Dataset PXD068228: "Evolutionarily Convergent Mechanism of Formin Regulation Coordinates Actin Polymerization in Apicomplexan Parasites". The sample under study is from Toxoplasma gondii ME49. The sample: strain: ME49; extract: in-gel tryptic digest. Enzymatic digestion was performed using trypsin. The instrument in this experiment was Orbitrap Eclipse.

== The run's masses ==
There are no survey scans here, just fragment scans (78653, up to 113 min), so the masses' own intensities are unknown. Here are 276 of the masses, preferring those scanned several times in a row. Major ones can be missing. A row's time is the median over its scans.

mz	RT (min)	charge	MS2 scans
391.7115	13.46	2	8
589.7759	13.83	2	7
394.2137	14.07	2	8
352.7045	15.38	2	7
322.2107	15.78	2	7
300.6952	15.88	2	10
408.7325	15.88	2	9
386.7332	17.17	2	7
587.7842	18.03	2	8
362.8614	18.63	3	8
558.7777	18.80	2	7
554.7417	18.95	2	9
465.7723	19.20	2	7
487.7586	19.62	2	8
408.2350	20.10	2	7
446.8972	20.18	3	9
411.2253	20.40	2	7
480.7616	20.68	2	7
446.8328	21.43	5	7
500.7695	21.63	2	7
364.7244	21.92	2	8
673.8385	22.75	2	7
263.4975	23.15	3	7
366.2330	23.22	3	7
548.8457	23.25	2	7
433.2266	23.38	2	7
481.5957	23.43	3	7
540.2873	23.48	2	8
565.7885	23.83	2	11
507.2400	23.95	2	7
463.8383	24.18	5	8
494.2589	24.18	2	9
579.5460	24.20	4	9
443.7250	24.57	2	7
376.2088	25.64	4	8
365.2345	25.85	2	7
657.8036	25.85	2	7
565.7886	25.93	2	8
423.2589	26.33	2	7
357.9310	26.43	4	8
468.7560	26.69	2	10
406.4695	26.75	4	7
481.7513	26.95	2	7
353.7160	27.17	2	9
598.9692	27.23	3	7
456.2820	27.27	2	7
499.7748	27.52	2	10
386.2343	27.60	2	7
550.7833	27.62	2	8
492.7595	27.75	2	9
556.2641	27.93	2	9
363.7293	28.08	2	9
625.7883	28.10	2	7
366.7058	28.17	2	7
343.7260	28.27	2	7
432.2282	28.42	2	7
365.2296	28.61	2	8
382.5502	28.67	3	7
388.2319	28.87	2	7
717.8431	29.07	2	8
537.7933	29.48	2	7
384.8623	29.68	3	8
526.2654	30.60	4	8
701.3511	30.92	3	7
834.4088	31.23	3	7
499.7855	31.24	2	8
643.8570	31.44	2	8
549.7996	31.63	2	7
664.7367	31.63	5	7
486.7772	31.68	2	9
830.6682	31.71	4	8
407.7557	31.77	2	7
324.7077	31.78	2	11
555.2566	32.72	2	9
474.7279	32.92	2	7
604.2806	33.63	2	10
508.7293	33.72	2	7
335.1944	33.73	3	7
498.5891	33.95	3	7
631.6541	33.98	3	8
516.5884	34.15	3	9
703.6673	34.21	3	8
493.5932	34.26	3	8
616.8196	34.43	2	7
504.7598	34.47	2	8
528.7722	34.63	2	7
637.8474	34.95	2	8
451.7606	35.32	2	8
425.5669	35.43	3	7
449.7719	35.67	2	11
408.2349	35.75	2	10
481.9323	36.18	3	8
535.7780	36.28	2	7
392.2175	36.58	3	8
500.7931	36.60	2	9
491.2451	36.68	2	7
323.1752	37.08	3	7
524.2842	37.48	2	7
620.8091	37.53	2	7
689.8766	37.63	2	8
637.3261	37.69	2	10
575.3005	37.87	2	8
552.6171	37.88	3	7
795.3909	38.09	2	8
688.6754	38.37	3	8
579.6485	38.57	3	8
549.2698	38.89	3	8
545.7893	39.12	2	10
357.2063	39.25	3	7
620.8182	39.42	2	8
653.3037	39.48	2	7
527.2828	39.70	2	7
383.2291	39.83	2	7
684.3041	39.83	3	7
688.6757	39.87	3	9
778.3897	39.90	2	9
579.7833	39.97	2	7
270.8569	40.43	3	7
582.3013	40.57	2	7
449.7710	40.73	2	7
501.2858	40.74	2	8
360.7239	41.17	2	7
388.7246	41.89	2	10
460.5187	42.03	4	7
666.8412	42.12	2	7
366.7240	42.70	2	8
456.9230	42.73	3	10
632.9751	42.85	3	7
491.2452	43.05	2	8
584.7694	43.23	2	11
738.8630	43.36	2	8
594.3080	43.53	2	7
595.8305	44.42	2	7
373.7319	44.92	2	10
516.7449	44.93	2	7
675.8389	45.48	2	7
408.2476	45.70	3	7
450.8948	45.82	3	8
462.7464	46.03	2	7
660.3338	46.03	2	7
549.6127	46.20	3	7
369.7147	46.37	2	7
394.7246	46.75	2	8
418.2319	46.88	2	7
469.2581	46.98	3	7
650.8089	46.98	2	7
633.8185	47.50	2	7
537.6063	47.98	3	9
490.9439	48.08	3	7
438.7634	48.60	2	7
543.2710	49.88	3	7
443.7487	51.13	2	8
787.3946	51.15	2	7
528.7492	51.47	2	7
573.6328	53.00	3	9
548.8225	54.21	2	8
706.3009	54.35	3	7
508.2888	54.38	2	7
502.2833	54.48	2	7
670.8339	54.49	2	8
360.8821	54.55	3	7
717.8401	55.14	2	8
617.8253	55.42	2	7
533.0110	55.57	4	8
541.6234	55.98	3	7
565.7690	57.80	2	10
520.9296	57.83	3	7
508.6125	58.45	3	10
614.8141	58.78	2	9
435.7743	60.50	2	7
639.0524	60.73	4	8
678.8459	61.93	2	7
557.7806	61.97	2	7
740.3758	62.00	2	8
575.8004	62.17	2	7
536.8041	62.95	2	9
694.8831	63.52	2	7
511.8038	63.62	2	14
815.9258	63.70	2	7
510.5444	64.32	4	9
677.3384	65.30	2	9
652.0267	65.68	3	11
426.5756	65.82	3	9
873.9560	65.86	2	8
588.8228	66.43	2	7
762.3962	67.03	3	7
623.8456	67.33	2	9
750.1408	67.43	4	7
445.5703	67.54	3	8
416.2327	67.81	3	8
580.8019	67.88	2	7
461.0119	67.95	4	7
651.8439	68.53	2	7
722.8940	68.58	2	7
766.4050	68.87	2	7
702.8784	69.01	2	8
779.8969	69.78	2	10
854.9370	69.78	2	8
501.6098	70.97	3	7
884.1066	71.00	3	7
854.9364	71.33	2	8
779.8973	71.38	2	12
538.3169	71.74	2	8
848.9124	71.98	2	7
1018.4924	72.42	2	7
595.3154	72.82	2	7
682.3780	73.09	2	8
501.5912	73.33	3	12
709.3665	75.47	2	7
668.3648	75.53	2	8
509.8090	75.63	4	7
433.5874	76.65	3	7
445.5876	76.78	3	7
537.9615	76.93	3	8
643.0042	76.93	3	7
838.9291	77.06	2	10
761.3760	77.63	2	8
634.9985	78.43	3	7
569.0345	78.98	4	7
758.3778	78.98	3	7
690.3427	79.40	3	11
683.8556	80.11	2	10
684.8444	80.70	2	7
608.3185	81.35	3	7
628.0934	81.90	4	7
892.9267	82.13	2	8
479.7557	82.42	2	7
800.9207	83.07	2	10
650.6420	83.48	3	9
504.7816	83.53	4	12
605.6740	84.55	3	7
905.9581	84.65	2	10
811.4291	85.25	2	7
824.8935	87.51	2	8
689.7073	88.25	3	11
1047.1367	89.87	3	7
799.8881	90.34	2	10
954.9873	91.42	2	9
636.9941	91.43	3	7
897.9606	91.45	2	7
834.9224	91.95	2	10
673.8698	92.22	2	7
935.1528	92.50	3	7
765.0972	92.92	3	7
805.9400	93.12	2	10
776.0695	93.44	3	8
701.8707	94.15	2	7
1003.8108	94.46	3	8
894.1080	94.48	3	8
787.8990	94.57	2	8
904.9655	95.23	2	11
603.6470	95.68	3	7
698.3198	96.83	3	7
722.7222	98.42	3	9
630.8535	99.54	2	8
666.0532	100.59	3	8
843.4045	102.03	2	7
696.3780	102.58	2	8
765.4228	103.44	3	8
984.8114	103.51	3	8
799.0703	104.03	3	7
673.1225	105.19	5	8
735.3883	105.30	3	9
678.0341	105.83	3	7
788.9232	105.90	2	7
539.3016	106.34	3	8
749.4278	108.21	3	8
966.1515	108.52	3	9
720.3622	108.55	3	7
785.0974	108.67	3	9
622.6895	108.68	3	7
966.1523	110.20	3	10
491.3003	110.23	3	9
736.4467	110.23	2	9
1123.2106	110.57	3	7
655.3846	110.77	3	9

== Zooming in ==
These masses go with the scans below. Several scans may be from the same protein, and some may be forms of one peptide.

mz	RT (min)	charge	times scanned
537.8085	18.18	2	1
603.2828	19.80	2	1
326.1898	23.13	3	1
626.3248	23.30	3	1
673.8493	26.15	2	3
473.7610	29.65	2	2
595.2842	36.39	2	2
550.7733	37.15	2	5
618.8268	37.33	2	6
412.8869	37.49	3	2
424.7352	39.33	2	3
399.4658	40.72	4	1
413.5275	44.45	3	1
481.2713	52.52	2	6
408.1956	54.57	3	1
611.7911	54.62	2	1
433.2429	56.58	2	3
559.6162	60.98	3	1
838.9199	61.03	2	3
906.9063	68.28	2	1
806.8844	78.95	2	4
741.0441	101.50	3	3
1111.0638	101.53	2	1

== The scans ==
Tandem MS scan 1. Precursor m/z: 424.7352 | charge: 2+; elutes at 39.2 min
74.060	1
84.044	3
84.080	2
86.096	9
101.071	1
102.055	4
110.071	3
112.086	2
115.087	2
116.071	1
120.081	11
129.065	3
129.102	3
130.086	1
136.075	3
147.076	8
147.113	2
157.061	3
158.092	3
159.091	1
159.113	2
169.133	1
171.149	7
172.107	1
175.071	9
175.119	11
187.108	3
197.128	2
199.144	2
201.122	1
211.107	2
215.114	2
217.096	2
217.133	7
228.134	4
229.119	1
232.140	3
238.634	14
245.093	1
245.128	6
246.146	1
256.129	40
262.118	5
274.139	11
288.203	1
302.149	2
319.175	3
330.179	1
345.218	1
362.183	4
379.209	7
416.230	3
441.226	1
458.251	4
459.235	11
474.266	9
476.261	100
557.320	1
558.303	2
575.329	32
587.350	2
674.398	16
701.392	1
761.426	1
Sequence: SSVVPFGR (prob. 99%)
Explained peaks: immonium R-NH3 112.086, immonium F 120.081, a2 147.076, b2-H2O 157.061, y1-NH3 158.092, internal SV-CO 159.113, internal VP-CO 169.133, internal VV-CO 171.149, b2 175.071, y1 175.119, internal SV 187.108, internal VP 197.128, internal VV 199.144, y2-NH3 215.114, internal PF-CO 217.133, y2 232.140, y4++ 238.634, internal PF 245.128, a3 246.146, b3-H2O 256.129, b3 274.139, internal PFG 302.149, y3-NH3 362.183, y3 379.209, y4-H2O 458.251, y4-NH3 459.235, y4 476.261, y5-NH3 558.303, y5 575.329, y6 674.398, y7 761.426

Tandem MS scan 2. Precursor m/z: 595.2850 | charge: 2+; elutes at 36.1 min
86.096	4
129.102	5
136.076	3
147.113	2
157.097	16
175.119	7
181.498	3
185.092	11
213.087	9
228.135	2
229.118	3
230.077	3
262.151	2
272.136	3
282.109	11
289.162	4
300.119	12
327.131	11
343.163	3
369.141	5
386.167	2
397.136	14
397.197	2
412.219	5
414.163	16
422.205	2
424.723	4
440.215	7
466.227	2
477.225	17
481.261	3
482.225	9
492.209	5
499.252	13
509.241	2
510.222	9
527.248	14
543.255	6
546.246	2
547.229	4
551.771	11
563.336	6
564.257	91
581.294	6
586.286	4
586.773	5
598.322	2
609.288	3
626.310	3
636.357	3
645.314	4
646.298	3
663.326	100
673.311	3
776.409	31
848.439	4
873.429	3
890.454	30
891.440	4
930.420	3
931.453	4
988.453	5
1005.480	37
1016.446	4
Sequence: SPDNLVSGMNR (prob. 99%)
Explained peaks: immonium L/I 86.096, a2 157.097, y1 175.119, b2 185.092, internal PD 213.087, internal NL 228.135, internal DN 230.077, y2-NH3 272.136, b3-H2O 282.109, y2 289.162, b3 300.119, internal PDN 327.131, internal DNL 343.163, a4 386.167, b4-NH3 397.136, b4 414.163, internal PDNL 440.215, y4 477.225, a5 499.252, b5-H2O 509.241, b5-NH3 510.222, b5 527.248, y10-NH3++ 543.255, y5-H2O 546.246, y5-NH3 547.229, y10++ 551.771, y5 564.257, parent-H2O++ 586.286, parent-NH3++ 586.773, a6 598.322, b6-NH3 609.288, b6 626.310, y6-H2O 645.314, y6-NH3 646.298, y6 663.326, y7 776.409, y8-NH3 873.429, y8 890.454, y9-NH3 988.453, y9 1005.480

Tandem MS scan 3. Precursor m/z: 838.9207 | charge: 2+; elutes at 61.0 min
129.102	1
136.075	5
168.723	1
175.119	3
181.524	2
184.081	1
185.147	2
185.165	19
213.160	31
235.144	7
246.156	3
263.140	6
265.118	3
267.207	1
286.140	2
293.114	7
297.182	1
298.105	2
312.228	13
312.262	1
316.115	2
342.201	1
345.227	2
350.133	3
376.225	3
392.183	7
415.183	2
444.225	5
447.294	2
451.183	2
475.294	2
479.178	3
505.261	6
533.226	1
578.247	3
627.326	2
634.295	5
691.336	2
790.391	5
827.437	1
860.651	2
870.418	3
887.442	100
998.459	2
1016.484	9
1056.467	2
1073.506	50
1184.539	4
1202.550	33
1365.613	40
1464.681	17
Sequence: VIVYEGEPGVEC(+57.02)VAR (prob. 99%)
Explained peaks: immonium Y 136.075, y1 175.119, a2 185.165, b2 213.160, internal VY-CO 235.144, y2 246.156, internal VY 263.140, internal YE-CO 265.118, internal GVE 286.140, internal YE 293.114, internal EGE-H2O 298.105, b3 312.228, internal EGE 316.115, y3 345.227, internal YEG 350.133, internal IVY 376.225, internal VYE 392.183, y8++ 444.225, a4 447.294, b4 475.294, internal YEGE 479.178, y4 505.261, y5 634.295, b7 790.391, y8-NH3 870.418, y9 1016.484, y10 1073.506, y11-H2O 1184.539, y11 1202.550, y12 1365.613, y13 1464.681

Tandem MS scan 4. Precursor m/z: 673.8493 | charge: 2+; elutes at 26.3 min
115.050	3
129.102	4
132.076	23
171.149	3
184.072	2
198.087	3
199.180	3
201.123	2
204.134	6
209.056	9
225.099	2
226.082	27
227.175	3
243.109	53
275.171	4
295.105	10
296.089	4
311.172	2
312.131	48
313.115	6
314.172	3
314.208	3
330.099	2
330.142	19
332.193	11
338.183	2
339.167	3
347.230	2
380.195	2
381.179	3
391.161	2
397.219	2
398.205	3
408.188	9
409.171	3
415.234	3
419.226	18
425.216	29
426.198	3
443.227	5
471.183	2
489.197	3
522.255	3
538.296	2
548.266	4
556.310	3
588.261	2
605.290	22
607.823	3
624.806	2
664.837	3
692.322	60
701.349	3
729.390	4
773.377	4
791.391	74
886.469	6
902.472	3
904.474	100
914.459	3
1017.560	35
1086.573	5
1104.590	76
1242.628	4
Sequence: NQSIIVSGESGAGK (prob. 99%)
Explained peaks: y1-H2O 129.102, internal II-CO 199.180, internal SI 201.123, y2 204.134, b2-H2O 225.099, b2-NH3 226.082, internal II 227.175, b2 243.109, y3 275.171, b3-H2O 312.131, b3-NH3 313.115, internal SII 314.208, b3 330.142, y4 332.193, y5 419.226, b4-H2O 425.216, b4-NH3 426.198, b4 443.227, b5-H2O 538.296, y6 548.266, b5 556.310, y7-NH3 588.261, y7 605.290, y13-H2O++ 607.823, y8 692.322, y9-H2O 773.377, y9 791.391, y10-H2O 886.469, y10 904.474, y11 1017.560, y12-H2O 1086.573, y12 1104.590

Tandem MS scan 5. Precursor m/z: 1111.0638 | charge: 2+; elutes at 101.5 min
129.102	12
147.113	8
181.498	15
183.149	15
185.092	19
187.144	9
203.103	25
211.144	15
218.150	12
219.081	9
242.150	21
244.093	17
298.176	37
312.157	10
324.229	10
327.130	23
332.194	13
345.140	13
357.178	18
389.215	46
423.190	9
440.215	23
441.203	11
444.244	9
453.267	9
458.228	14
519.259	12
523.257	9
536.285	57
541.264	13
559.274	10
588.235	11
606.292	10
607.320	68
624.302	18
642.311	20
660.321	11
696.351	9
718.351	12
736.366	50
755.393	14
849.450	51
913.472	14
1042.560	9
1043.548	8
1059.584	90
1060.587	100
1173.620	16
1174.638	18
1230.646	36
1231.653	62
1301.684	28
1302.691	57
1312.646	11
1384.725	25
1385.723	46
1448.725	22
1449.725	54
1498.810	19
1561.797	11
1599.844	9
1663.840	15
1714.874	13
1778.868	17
Sequence: TTIQDTIM(+15.99)AGNPILEAFGNAK (prob. 99%)
Explained peaks: y1-H2O 129.102, y1 147.113, internal PI-CO 183.149, b2-H2O 185.092, b2 203.103, internal PI 211.144, y2 218.150, internal M(+15.99)A 219.081, internal IQ 242.150, internal QD 244.093, b3-H2O 298.176, internal PIL 324.229, internal QDT-H2O 327.130, y3 332.194, internal QDT 345.140, internal IQD 357.178, y4 389.215, b4 444.244, internal TIQD 458.228, y5-NH3 519.259, y5 536.285, b5-H2O 541.264, b5 559.274, y6 607.320, b6-H2O 642.311, b6 660.321, y7-H2O 718.351, y7 736.366, b7-H2O 755.393, y8 849.450, y10-NH3 1042.560, y10 1059.584, y10 M+1 1060.587, y11 1173.620, y12 1230.646, y13 1301.684, y14-CH4SO 1384.725, y14 1448.725, y15 1561.797

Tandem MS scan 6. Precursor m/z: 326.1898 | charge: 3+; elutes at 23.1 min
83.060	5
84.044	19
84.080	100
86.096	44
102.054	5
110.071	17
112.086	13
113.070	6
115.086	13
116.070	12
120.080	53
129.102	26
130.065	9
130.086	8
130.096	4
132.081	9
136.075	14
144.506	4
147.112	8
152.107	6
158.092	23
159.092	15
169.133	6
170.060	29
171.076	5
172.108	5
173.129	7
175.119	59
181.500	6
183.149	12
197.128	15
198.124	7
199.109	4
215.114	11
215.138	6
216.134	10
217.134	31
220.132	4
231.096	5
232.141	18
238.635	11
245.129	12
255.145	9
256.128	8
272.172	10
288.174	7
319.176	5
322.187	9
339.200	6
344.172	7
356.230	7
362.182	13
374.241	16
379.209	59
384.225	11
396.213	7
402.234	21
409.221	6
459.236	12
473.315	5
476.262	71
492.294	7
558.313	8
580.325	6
Against scan 1, this peptide measures about 128.09 Da heavier. Shared peaks include that scan's y1, y2, y3, y4 and y4++. Moved by the same mass: scan 1's b3 to 402.234 (b4 here).
Sequence: KSSVVPFGR (prob. 99%)
Explained peaks: immonium K-NH3 84.080, immonium R-NH3 112.086, immonium F 120.080, y1-NH3 158.092, internal VP-CO 169.133, y1 175.119, internal VP 197.128, b2-H2O 198.124, b2-NH3 199.109, y2-NH3 215.114, b2 216.134, internal PF-CO 217.134, y2 232.141, y4++ 238.635, internal PF 245.129, y3-NH3 362.182, a4 374.241, y3 379.209, b4-H2O 384.225, b4 402.234, y4-NH3 459.236, y4 476.262

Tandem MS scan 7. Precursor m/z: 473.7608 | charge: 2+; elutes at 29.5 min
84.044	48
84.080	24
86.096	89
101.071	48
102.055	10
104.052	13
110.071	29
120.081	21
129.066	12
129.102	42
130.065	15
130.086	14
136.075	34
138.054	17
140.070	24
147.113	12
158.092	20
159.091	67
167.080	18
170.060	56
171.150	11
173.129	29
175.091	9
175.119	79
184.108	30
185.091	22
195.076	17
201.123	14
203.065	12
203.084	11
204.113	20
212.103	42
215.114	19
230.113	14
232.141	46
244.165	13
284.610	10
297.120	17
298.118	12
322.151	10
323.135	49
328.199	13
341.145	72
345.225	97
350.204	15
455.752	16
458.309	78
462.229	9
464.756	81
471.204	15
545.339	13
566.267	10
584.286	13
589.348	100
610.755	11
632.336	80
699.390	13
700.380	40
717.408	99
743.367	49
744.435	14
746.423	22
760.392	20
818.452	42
Sequence: QTQMILGR (prob. 99%)
Explained peaks: immonium Q-NH3 84.044, immonium L/I 86.096, a1 101.071, immonium M 104.052, y1-NH3 158.092, y1 175.119, b2-H2O 212.103, y2-NH3 215.114, b2 230.113, y2 232.141, y3-NH3 328.199, b3-NH3 341.145, y3 345.225, y4 458.309, parent-H2O++ 464.756, b4-H2O 471.204, b5-H2O 584.286, y5 589.348, y6-NH3 700.380, y6 717.408, y7 818.452

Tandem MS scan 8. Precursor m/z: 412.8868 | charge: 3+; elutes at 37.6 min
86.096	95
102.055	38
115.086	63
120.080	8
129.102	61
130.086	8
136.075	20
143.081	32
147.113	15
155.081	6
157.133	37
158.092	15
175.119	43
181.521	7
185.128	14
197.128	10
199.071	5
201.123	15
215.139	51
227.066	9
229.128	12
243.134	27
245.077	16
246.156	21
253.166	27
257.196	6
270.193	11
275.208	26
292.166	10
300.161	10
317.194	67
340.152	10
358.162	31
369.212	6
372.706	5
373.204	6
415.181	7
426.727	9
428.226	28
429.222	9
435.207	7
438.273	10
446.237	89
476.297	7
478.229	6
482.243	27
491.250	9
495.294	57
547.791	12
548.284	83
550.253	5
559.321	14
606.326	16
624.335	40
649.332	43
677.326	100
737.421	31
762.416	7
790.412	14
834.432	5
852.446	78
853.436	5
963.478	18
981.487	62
Sequence: AALEDLEGYKK (prob. 99%)
Explained peaks: immonium L/I 86.096, immonium E 102.055, a2 115.086, y1-H2O 129.102, y1-NH3 130.086, immonium Y 136.075, b2 143.081, y1 147.113, y2-H2O 257.196, y2 275.208, internal LED-H2O 340.152, internal LED 358.162, y6++ 369.212, internal DLEG 415.181, y7++ 426.727, y3 438.273, internal EGYK 478.229, y8-H2O++ 482.243, y8++ 491.250, y4 495.294, y9++ 547.791, y5-H2O 606.326, y5 624.335, y6 737.421, y7-H2O 834.432, y7 852.446, y8-H2O 963.478, y8 981.487
Another precursor seems to contribute: LRYDELEAAR, 3+, precursor 412.55. Ions: y1 175.119, y2 246.156, b2 270.193, y3 317.194, y4 446.237, b4 548.284, y5 559.321, b5 677.326, b6 790.412

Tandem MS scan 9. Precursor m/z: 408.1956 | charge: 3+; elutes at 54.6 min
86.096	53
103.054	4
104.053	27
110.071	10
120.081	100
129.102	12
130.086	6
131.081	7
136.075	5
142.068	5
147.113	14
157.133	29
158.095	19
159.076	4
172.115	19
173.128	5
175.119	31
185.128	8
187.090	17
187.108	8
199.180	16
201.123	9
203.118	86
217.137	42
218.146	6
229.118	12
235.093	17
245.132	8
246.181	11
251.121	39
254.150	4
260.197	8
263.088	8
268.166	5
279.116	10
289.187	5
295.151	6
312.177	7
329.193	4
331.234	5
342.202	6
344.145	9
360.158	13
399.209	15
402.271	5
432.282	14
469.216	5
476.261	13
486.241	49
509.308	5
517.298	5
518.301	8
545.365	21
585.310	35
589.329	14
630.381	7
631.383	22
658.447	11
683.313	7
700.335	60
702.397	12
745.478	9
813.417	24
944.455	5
Sequence: FMMLDVSSHR (prob. 99%)
Explained peaks: immonium L/I 86.096, immonium M 104.053, immonium H 110.071, immonium F 120.081, y1 175.119, internal VS 187.108, internal LD-CO 201.123, internal ML-CO 217.137, internal LD 229.118, internal MM-CO 235.093, internal ML 245.132, a2 251.121, internal MM 263.088, b2 279.116, y2-NH3 295.151, y2 312.177, internal MLD 360.158, y3 399.209, y4-NH3 469.216, y4 486.241, y5 585.310, y6-NH3 683.313, y6 700.335, y7 813.417, y8 944.455
Another precursor seems to contribute: ALLDLAAK, 2+, precursor 407.76. Ions: y1 147.113, b2 185.128, y3 289.187, y4 402.271, y5 517.298, y6 630.381

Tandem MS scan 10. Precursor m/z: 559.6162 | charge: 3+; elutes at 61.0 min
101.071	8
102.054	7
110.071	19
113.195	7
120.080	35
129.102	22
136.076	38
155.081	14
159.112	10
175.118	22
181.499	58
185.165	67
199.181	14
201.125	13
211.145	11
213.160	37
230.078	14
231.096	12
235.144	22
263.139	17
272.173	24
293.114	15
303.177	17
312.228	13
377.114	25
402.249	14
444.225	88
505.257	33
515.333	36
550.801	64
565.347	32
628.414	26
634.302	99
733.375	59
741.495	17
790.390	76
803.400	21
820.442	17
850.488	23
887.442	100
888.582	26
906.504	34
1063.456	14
The same neutral mass as scan 3, in a different charge state and at about the same time. Recurring here: scan 3's b2, b3, b7, y1, y4, y5 and y8++.
Sequence: VIVYEGEPGVEC(+57.02)VAR (prob. 99%)
Explained peaks: immonium E 102.054, immonium Y 136.076, internal PG 155.081, y1 175.118, a2 185.165, b2 213.160, internal VY-CO 235.144, internal VY 263.139, internal YE 293.114, b3 312.228, y8++ 444.225, y4 505.257, y5 634.302, y6 733.375, b7 790.390, b8 887.442

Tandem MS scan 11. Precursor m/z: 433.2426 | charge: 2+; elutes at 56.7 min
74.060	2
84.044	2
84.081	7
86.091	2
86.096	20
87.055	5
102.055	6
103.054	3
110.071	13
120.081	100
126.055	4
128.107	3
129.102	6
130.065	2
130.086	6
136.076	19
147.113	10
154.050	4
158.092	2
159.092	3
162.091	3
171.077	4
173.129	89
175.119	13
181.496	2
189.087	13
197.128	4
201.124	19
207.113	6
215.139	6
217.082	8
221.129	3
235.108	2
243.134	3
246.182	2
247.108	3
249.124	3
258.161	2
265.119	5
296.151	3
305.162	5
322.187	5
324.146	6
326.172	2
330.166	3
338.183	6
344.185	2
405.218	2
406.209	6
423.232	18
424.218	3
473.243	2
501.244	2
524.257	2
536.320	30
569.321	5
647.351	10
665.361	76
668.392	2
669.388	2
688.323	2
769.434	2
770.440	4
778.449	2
Sequence: SLEITFR (prob. 99%)
Explained peaks: immonium T 74.060, immonium E-H2O 84.044, immonium L/I 86.096, immonium E 102.055, immonium F 120.081, y1-NH3 158.092, a2 173.129, y1 175.119, internal IT-H2O 197.128, b2 201.124, internal IT 215.139, internal TF-CO 221.129, internal LE 243.134, internal TF 249.124, y2-NH3 305.162, y2 322.187, internal EIT-H2O 326.172, b3 330.166, internal EIT 344.185, y3-NH3 406.209, y3 423.232, y4 536.320, y5-H2O 647.351, y5 665.361, y6 778.449

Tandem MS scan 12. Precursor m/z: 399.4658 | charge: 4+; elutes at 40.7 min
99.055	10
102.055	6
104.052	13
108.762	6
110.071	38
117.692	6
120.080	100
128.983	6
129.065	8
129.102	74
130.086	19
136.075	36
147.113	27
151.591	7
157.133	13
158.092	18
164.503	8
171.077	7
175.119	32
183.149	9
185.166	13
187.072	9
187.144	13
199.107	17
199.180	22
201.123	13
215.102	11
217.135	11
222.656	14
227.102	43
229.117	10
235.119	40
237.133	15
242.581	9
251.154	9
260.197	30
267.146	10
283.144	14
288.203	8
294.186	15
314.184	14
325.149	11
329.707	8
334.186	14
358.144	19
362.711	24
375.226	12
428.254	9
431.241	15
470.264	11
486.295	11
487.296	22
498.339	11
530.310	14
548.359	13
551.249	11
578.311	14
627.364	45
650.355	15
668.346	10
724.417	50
Sequence: NASKPEMLPPHVFK (prob. 90%)
Explained peaks: immonium E 102.055, immonium M 104.052, immonium H 110.071, immonium F 120.080, y1-H2O 129.102, y1-NH3 130.086, y1 147.113, a2 158.092, y2 294.186, y5++ 314.184, internal PHV 334.186, internal PEM 358.144, y6++ 362.711, internal PPHV 431.241, y4 530.310, internal PPHVF 578.311, y5 627.364, y6 724.417

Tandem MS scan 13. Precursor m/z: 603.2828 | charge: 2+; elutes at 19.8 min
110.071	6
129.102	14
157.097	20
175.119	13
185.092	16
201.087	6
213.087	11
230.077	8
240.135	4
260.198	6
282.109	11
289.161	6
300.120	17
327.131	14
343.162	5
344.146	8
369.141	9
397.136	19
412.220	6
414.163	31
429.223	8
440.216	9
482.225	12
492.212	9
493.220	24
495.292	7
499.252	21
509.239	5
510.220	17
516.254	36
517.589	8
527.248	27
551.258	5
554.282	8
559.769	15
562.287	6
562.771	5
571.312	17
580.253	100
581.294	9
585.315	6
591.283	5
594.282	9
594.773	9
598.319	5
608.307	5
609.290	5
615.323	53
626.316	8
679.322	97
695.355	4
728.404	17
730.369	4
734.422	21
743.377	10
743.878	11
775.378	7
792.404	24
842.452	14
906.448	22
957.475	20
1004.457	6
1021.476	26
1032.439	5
Relative to scan 2, the neutral mass is about 16.00 Da heavier. The peaks in common include that scan's b2, b3, b4, b5, b6, y1 and y2. Shifted by that mass: scan 2's y4 to 493.220, y5 to 580.253, y6 to 679.322, y7 to 792.404, y8 to 906.448.
Sequence: SPDNLVSGM(+15.99)NR (prob. 99%)
Explained peaks: a2 157.097, y1 175.119, b2 185.092, internal PD 213.087, internal DN 230.077, b3-H2O 282.109, y2 289.161, b3 300.120, internal PDN 327.131, internal DNL 343.162, b4-NH3 397.136, b4 414.163, y4-CH4SO 429.223, internal PDNL 440.216, y4 493.220, a5 499.252, b5-H2O 509.239, b5-NH3 510.220, y5-CH4SO 516.254, b5 527.248, y10-NH3++ 551.258, y10++ 559.769, y5 580.253, parent-H2O++ 594.282, parent-NH3++ 594.773, a6 598.319, b6-H2O 608.307, b6-NH3 609.290, y6-CH4SO 615.323, b6 626.316, y6 679.322, y7-CH4SO 728.404, y7-NH3 775.378, y7 792.404, y8-CH4SO 842.452, y8 906.448, y9-CH4SO 957.475, y9-NH3 1004.457, y9 1021.476

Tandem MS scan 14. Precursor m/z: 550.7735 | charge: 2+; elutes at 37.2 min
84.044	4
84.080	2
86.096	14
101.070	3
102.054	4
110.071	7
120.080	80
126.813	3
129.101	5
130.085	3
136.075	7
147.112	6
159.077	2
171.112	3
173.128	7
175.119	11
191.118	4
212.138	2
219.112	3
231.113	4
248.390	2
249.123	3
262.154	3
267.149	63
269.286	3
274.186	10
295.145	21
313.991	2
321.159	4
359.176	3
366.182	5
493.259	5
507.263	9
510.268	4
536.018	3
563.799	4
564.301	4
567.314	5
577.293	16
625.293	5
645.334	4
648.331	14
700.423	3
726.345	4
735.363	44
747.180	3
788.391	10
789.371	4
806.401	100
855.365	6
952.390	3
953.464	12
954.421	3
Sequence: FFASASSEVR (prob. 99%)
Explained peaks: immonium E-H2O 84.044, immonium E 102.054, immonium F 120.080, internal AS 159.077, y1 175.119, internal FA-CO 191.118, internal FA 219.112, a2 267.149, y2 274.186, b2 295.145, y7-H2O++ 359.176, b3 366.182, y5 577.293, y6 648.331, y7 735.363, y8-H2O 788.391, y8-NH3 789.371, y8 806.401, y9 953.464

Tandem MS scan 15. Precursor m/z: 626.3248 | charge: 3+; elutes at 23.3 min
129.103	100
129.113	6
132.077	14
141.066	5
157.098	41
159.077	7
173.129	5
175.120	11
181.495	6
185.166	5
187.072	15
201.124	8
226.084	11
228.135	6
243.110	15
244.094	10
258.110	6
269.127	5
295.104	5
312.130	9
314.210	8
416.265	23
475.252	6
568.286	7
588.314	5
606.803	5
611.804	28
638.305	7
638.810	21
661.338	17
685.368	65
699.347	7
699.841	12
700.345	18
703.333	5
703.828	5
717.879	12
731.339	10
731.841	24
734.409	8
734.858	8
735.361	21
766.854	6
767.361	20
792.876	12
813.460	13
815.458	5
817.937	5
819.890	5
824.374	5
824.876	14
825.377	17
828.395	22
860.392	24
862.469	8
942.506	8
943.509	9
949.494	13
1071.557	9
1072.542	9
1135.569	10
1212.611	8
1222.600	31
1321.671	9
Against scan 4, the neutral mass is about 530.27 Da heavier. Shared peaks include scan 4's b2. Moved by the same mass: scan 4's y2 to 734.409 (y7 here), y4 to 862.469 (y9 here), y5 to 949.494 (y10 here), y7 to 1135.569 (y12 here), y8 to 1222.600 (y13 here).
Sequence: NQSIIVSGESGAGKTEATK (prob. 99%)
Explained peaks: y1-H2O 129.103, b2-NH3 226.084, b2 243.110, b3-H2O 312.130, internal SII 314.210, y10++ 475.252, y12++ 568.286, y13++ 611.804, y14++ 661.338, y15++ 717.879, y7 734.409, y17++ 817.937, y9 862.469, y10 949.494, b11 1072.542, y12 1135.569, y13 1222.600, y14 1321.671
Another precursor seems to contribute: GVADAGEGM(+15.99)EEKPGDIQR, 3+, precursor 625.62. Ions: b2 157.098, y1 175.120, b3 228.135, y3 416.265, y5 588.314, y6 685.368, y7 813.460, y8 942.506, y9 1071.557

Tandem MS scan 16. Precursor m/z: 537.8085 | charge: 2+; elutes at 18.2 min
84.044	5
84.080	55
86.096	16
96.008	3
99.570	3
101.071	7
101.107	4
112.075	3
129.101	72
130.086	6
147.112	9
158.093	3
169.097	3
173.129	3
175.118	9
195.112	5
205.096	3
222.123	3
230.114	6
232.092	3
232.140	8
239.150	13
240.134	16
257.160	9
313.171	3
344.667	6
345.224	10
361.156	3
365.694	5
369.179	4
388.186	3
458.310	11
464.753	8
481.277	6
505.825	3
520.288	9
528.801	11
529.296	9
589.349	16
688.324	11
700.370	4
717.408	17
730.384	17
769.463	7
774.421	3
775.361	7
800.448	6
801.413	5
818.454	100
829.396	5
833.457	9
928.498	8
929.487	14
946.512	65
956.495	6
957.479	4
Against scan 7, this peptide measures about 128.10 Da heavier. Shared peaks include that scan's y1, y2, y3, y4, y5, y6 and y7.
Sequence: KQTQMILGR (prob. 99%)
Explained peaks: immonium Q-NH3 84.044, immonium K-NH3 84.080, immonium L/I 86.096, immonium Q 101.071, a1 101.107, y1-NH3 158.093, y1 175.118, internal QT 230.114, y2 232.140, b2-H2O 239.150, b2-NH3 240.134, b2 257.160, y3 345.224, internal TQM 361.156, b6++ 365.694, y4 458.310, y8-H2O++ 464.753, parent-H2O++ 528.801, parent-NH3++ 529.296, y5 589.349, y6 717.408, b6 730.384, y7-H2O 800.448, y7 818.454, y8-H2O 928.498, y8-NH3 929.487, y8 946.512

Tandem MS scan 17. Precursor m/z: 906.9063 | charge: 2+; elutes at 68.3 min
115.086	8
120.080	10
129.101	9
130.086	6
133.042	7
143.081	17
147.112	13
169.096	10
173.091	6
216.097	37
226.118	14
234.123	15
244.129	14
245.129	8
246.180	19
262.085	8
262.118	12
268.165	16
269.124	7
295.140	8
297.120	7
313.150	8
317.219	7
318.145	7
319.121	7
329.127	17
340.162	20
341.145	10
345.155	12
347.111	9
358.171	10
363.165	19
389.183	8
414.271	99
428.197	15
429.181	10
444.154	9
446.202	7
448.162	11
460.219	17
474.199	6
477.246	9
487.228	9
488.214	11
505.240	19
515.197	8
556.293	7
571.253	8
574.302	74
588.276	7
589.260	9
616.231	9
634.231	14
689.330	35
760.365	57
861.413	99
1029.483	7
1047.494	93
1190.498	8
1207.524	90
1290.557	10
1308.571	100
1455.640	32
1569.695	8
Sequence: AATNFTC(+57.02)WTADC(+57.02)PAVK (prob. 99%)
Explained peaks: a2 115.086, immonium F 120.080, y1-H2O 129.101, y1-NH3 130.086, immonium C(cam) 133.042, b2 143.081, y1 147.112, internal PA 169.096, internal AT 173.091, internal TN 216.097, b3-H2O 226.118, internal NF-CO 234.123, b3 244.129, y2 246.180, internal TC(+57.02) 262.085, internal NF 262.118, internal PAV 268.165, y3 317.219, internal C(+57.02)PA 329.127, b4-H2O 340.162, b4-NH3 341.145, internal TNF-H2O 345.155, b4 358.171, internal TNF 363.165, y4 414.271, internal C(+57.02)PAV 428.197, internal ADC(+57.02)P 444.154, internal TC(+57.02)W 448.162, internal WTAD 474.199, a5 477.246, b5-H2O 487.228, b5-NH3 488.214, b5 505.240, y5 574.302, b6-H2O 588.276, b6-NH3 589.260, y6 689.330, y7 760.365, y8 861.413, y9-H2O 1029.483, y9 1047.494, y10-NH3 1190.498, y10 1207.524, y11-H2O 1290.557, y11 1308.571, y12 1455.640, y13 1569.695

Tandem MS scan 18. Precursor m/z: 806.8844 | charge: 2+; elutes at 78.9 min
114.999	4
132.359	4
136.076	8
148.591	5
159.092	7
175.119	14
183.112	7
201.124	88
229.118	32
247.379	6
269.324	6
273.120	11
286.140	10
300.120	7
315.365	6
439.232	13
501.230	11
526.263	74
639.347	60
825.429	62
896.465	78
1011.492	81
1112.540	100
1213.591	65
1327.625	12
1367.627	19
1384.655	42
Sequence: DLGNTTDAWISTYR (prob. 99%)
Explained peaks: immonium Y 136.076, immonium W 159.092, y1 175.119, a2 201.124, b2 229.118, internal GNT 273.120, b3 286.140, y3 439.232, b5 501.230, y4 526.263, y5 639.347, y6 825.429, y7 896.465, y8 1011.492, y9 1112.540, y10 1213.591, y11 1327.625, y12-NH3 1367.627, y12 1384.655

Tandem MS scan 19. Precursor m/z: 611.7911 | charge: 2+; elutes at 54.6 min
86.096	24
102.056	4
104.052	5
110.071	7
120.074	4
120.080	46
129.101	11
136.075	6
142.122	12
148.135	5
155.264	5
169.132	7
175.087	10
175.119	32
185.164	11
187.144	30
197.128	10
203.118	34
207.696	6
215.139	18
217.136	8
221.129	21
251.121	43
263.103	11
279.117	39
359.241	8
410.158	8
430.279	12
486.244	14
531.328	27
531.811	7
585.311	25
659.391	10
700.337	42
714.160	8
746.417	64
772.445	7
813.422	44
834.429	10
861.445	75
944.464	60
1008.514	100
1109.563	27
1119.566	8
The same neutral mass as scan 9, at another charge and at about the same time. Shared peaks include scan 9's b2, y1, y4, y5, y6, y7 and y8.
Sequence: FMMLDVSSHR (prob. 99%)
Explained peaks: immonium L/I 86.096, immonium M 104.052, immonium H 110.071, immonium F 120.080, y1 175.119, a2 251.121, b2 279.117, b3 410.158, y4 486.244, y5 585.311, y6 700.337, y7 813.422, y8 944.464
Another precursor seems to contribute: LTFDSQTAALR, 2+, precursor 611.83. Ions: b2 215.139, y3 359.241, y4 430.279, y5 531.328, y7 746.417, y8 861.445, y9 1008.514, y10 1109.563

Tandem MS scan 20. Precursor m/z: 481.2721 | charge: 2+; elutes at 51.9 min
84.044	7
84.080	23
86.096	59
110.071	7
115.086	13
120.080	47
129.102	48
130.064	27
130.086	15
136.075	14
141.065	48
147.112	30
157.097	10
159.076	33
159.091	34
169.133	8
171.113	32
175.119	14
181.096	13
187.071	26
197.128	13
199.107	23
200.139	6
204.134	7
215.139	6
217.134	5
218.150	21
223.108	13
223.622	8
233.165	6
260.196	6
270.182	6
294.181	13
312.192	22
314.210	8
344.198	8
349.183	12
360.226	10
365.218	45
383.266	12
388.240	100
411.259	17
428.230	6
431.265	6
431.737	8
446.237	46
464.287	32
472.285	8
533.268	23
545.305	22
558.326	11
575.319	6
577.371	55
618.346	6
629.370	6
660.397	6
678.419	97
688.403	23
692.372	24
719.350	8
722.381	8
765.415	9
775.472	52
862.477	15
Sequence: ADPTLVFAK (prob. 99%)
Explained peaks: immonium K-NH3 84.080, immonium L/I 86.096, immonium F 120.080, y1-H2O 129.102, y1-NH3 130.086, y1 147.112, a2 159.076, internal PT-CO 171.113, internal PT-H2O 181.096, b2 187.071, internal TL-H2O 197.128, internal PT 199.107, y2-H2O 200.139, internal TL 215.139, y2 218.150, internal PTL-H2O 294.181, internal PTL 312.192, internal TLV 314.210, internal LVF 360.226, y3 365.218, y7++ 388.240, internal PTLV 411.259, internal LVFA 431.265, y4 464.287, internal PTLVF 558.326, y5 577.371, internal PTLVFA 629.370, y6 678.419, y7 775.472

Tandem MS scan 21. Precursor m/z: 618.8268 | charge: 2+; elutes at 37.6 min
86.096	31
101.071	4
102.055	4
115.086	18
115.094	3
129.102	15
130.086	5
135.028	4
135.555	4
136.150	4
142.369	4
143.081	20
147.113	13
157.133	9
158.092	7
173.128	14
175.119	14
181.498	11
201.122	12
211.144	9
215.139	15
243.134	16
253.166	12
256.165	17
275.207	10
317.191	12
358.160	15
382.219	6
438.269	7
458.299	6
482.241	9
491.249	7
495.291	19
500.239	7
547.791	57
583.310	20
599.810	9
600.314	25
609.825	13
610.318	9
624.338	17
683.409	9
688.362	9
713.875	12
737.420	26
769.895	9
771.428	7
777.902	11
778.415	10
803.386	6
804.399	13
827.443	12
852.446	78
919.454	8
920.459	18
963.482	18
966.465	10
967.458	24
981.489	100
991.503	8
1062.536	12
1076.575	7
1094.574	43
The same neutral mass as scan 8, in a different charge state and at about the same time. The peaks in common include that scan's y3, y4, y5, y6, y7, y8, y8++ and y9++.
Sequence: AALEDLEGYKK (prob. 99%)
Explained peaks: immonium L/I 86.096, immonium E 102.055, a2 115.086, y1-H2O 129.102, y1-NH3 130.086, b2 143.081, y1 147.113, internal LE-CO 215.139, internal LE 243.134, b3 256.165, y2 275.207, internal LED 358.160, y3 438.269, y8-H2O++ 482.241, y8++ 491.249, y4 495.291, b5 500.239, y9++ 547.791, y10++ 583.310, parent-H2O++ 609.825, parent-NH3++ 610.318, y5 624.338, y6 737.420, y7 852.446, y8-H2O 963.482, y8 981.489, y9 1094.574
Another precursor seems to contribute: LRYDELEAAR, 2+, precursor 618.33. Ions: y1 175.119, y3 317.191, y6 688.362, y7 803.386, b7 919.454

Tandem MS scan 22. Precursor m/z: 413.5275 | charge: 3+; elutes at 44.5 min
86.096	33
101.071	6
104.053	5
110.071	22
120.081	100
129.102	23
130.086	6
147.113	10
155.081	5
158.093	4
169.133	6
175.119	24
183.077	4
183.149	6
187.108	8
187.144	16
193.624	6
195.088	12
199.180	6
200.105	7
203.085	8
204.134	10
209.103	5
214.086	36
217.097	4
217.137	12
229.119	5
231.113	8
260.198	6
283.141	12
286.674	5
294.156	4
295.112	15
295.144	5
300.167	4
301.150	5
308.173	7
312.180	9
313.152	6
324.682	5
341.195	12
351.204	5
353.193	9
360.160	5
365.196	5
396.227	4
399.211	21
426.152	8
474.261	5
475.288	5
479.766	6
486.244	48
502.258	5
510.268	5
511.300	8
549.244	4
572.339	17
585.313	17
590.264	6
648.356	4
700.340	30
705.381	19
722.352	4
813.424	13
Against scan 19, the neutral mass is about 15.99 Da heavier. Shared peaks include scan 19's y1, y4, y5, y6 and y7. Shifted by that mass: scan 19's b2 to 295.112, b3 to 426.152.
Sequence: FM(+15.99)MLDVSSHR (prob. 95%)
Explained peaks: immonium L/I 86.096, immonium M 104.053, immonium H 110.071, immonium F 120.081, y1-NH3 158.093, y1 175.119, internal VS 187.108, internal LD 229.119, b2-CH4SO 231.113, b2 295.112, y2 312.180, internal MLD 360.160, y3 399.211, b3 426.152, y4 486.244, y5 585.313, b5-CH4SO 590.264, y6 700.340, y7 813.424
Another precursor seems to contribute: QATINFGTIGHVAHGK, 4+, precursor 413.47. Ions: y1 147.113, b2 200.105, y2 204.134, b3 301.150, y3 341.195, y5 511.300, y6 648.356, y7 705.381

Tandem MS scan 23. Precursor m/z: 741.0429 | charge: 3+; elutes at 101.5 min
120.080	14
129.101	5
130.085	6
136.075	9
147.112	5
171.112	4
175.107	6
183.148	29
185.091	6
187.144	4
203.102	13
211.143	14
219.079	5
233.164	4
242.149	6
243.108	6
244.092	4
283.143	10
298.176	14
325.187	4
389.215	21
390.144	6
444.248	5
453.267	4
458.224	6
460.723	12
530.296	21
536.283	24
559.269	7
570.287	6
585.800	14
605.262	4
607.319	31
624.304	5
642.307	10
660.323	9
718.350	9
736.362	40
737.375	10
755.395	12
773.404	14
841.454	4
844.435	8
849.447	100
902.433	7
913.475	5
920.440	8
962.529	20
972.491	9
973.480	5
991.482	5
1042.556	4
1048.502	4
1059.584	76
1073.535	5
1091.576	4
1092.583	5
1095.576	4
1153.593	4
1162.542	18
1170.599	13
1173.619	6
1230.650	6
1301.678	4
Same neutral mass as scan 5, in a different charge state and at about the same time. Recurring here: that scan's y5, y6, y7, y8, y10, y11, y12 and y13.
Sequence: TTIQDTIM(+15.99)AGNPILEAFGNAK (prob. 99%)
Explained peaks: immonium F 120.080, y1-H2O 129.101, y1-NH3 130.085, y1 147.112, a2 175.107, internal PI-CO 183.148, b2-H2O 185.091, b2 203.102, internal PI 211.143, internal M(+15.99)A 219.079, internal IQ 242.149, internal AGN 243.108, internal QD 244.092, b3-H2O 298.176, internal NPI 325.187, y4 389.215, internal M(+15.99)AGN 390.144, b4 444.248, internal TIQD 458.224, y10++ 530.296, y5 536.283, b5 559.269, y6 607.319, b6-H2O 642.307, b6 660.323, y7-H2O 718.350, y7 736.362, b7-H2O 755.395, b7 773.404, y8 849.447, b8-H2O 902.433, b8 920.440, y9 962.529, b9 991.482, y10-NH3 1042.556, b10 1048.502, y10 1059.584, b11 1162.542, y11 1173.619, y12 1230.650, y13 1301.678

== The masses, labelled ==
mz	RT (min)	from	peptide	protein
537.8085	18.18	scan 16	KQTQMILGR	Myosin-B/C (O00936)
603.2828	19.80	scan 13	SPDNLVSGM(+15.99)NR	ATP-binding cassette sub-family E member 1, putative (A0A125YMA1)
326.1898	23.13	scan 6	KSSVVPFGR	Myosin-B/C (O00936)
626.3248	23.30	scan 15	NQSIIVSGESGAGKTEATK	Myosin-B/C (O00936)
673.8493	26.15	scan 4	NQSIIVSGESGAGK	Myosin-B/C (O00936)
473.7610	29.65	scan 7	QTQMILGR	Myosin-B/C (O00936)
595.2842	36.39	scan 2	SPDNLVSGMNR	ATP-binding cassette sub-family E member 1, putative (A0A125YMA1)
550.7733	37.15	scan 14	FFASASSEVR	Myosin-B/C (O00936)
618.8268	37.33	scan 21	AALEDLEGYKK	Myosin-B/C (O00936)
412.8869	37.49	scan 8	AALEDLEGYKK	Myosin-B/C (O00936)
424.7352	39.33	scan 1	SSVVPFGR	Myosin-B/C (O00936)
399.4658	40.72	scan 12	NASKPEMLPPHVFK	Myosin-B/C (O00936)
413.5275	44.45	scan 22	FM(+15.99)MLDVSSHR	Myosin-B/C (O00936)
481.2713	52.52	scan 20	ADPTLVFAK	Myosin-B/C (O00936)
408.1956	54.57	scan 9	FMMLDVSSHR	Myosin-B/C (O00936)
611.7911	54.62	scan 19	FMMLDVSSHR	Myosin-B/C (O00936)
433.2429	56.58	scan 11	SLEITFR	ATP-binding cassette sub-family E member 1, putative (A0A125YMA1)
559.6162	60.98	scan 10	VIVYEGEPGVEC(+57.02)VAR	ATP-binding cassette sub-family E member 1, putative (A0A125YMA1)
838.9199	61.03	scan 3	VIVYEGEPGVEC(+57.02)VAR	ATP-binding cassette sub-family E member 1, putative (A0A125YMA1)
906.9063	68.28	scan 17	AATNFTC(+57.02)WTADC(+57.02)PAVK	Myosin-B/C (O00936)
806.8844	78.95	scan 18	DLGNTTDAWISTYR	Myosin-B/C (O00936)
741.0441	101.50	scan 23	TTIQDTIM(+15.99)AGNPILEAFGNAK	Myosin-B/C (O00936)
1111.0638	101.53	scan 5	TTIQDTIM(+15.99)AGNPILEAFGNAK	Myosin-B/C (O00936)

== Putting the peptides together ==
- Scans 1, 4, 5, 6, 7, 8, 9, 12, 14, 15, 16, 17, 18, 19, 20, 21, 22 and 23: 14 peptides of Myosin-B/C (O00936). These scans cover residues 4-12, 27-35, 39-63, 150-177, 181-210, 215-245 and 258-267 of its 1171 residues.
- Scans 2, 3, 10, 11 and 13: 3 peptides of ATP-binding cassette sub-family E member 1, putative (TGME49_216790, A0A125YMA1). These scans cover residues 545-570 and 574-580 of its 613 residues.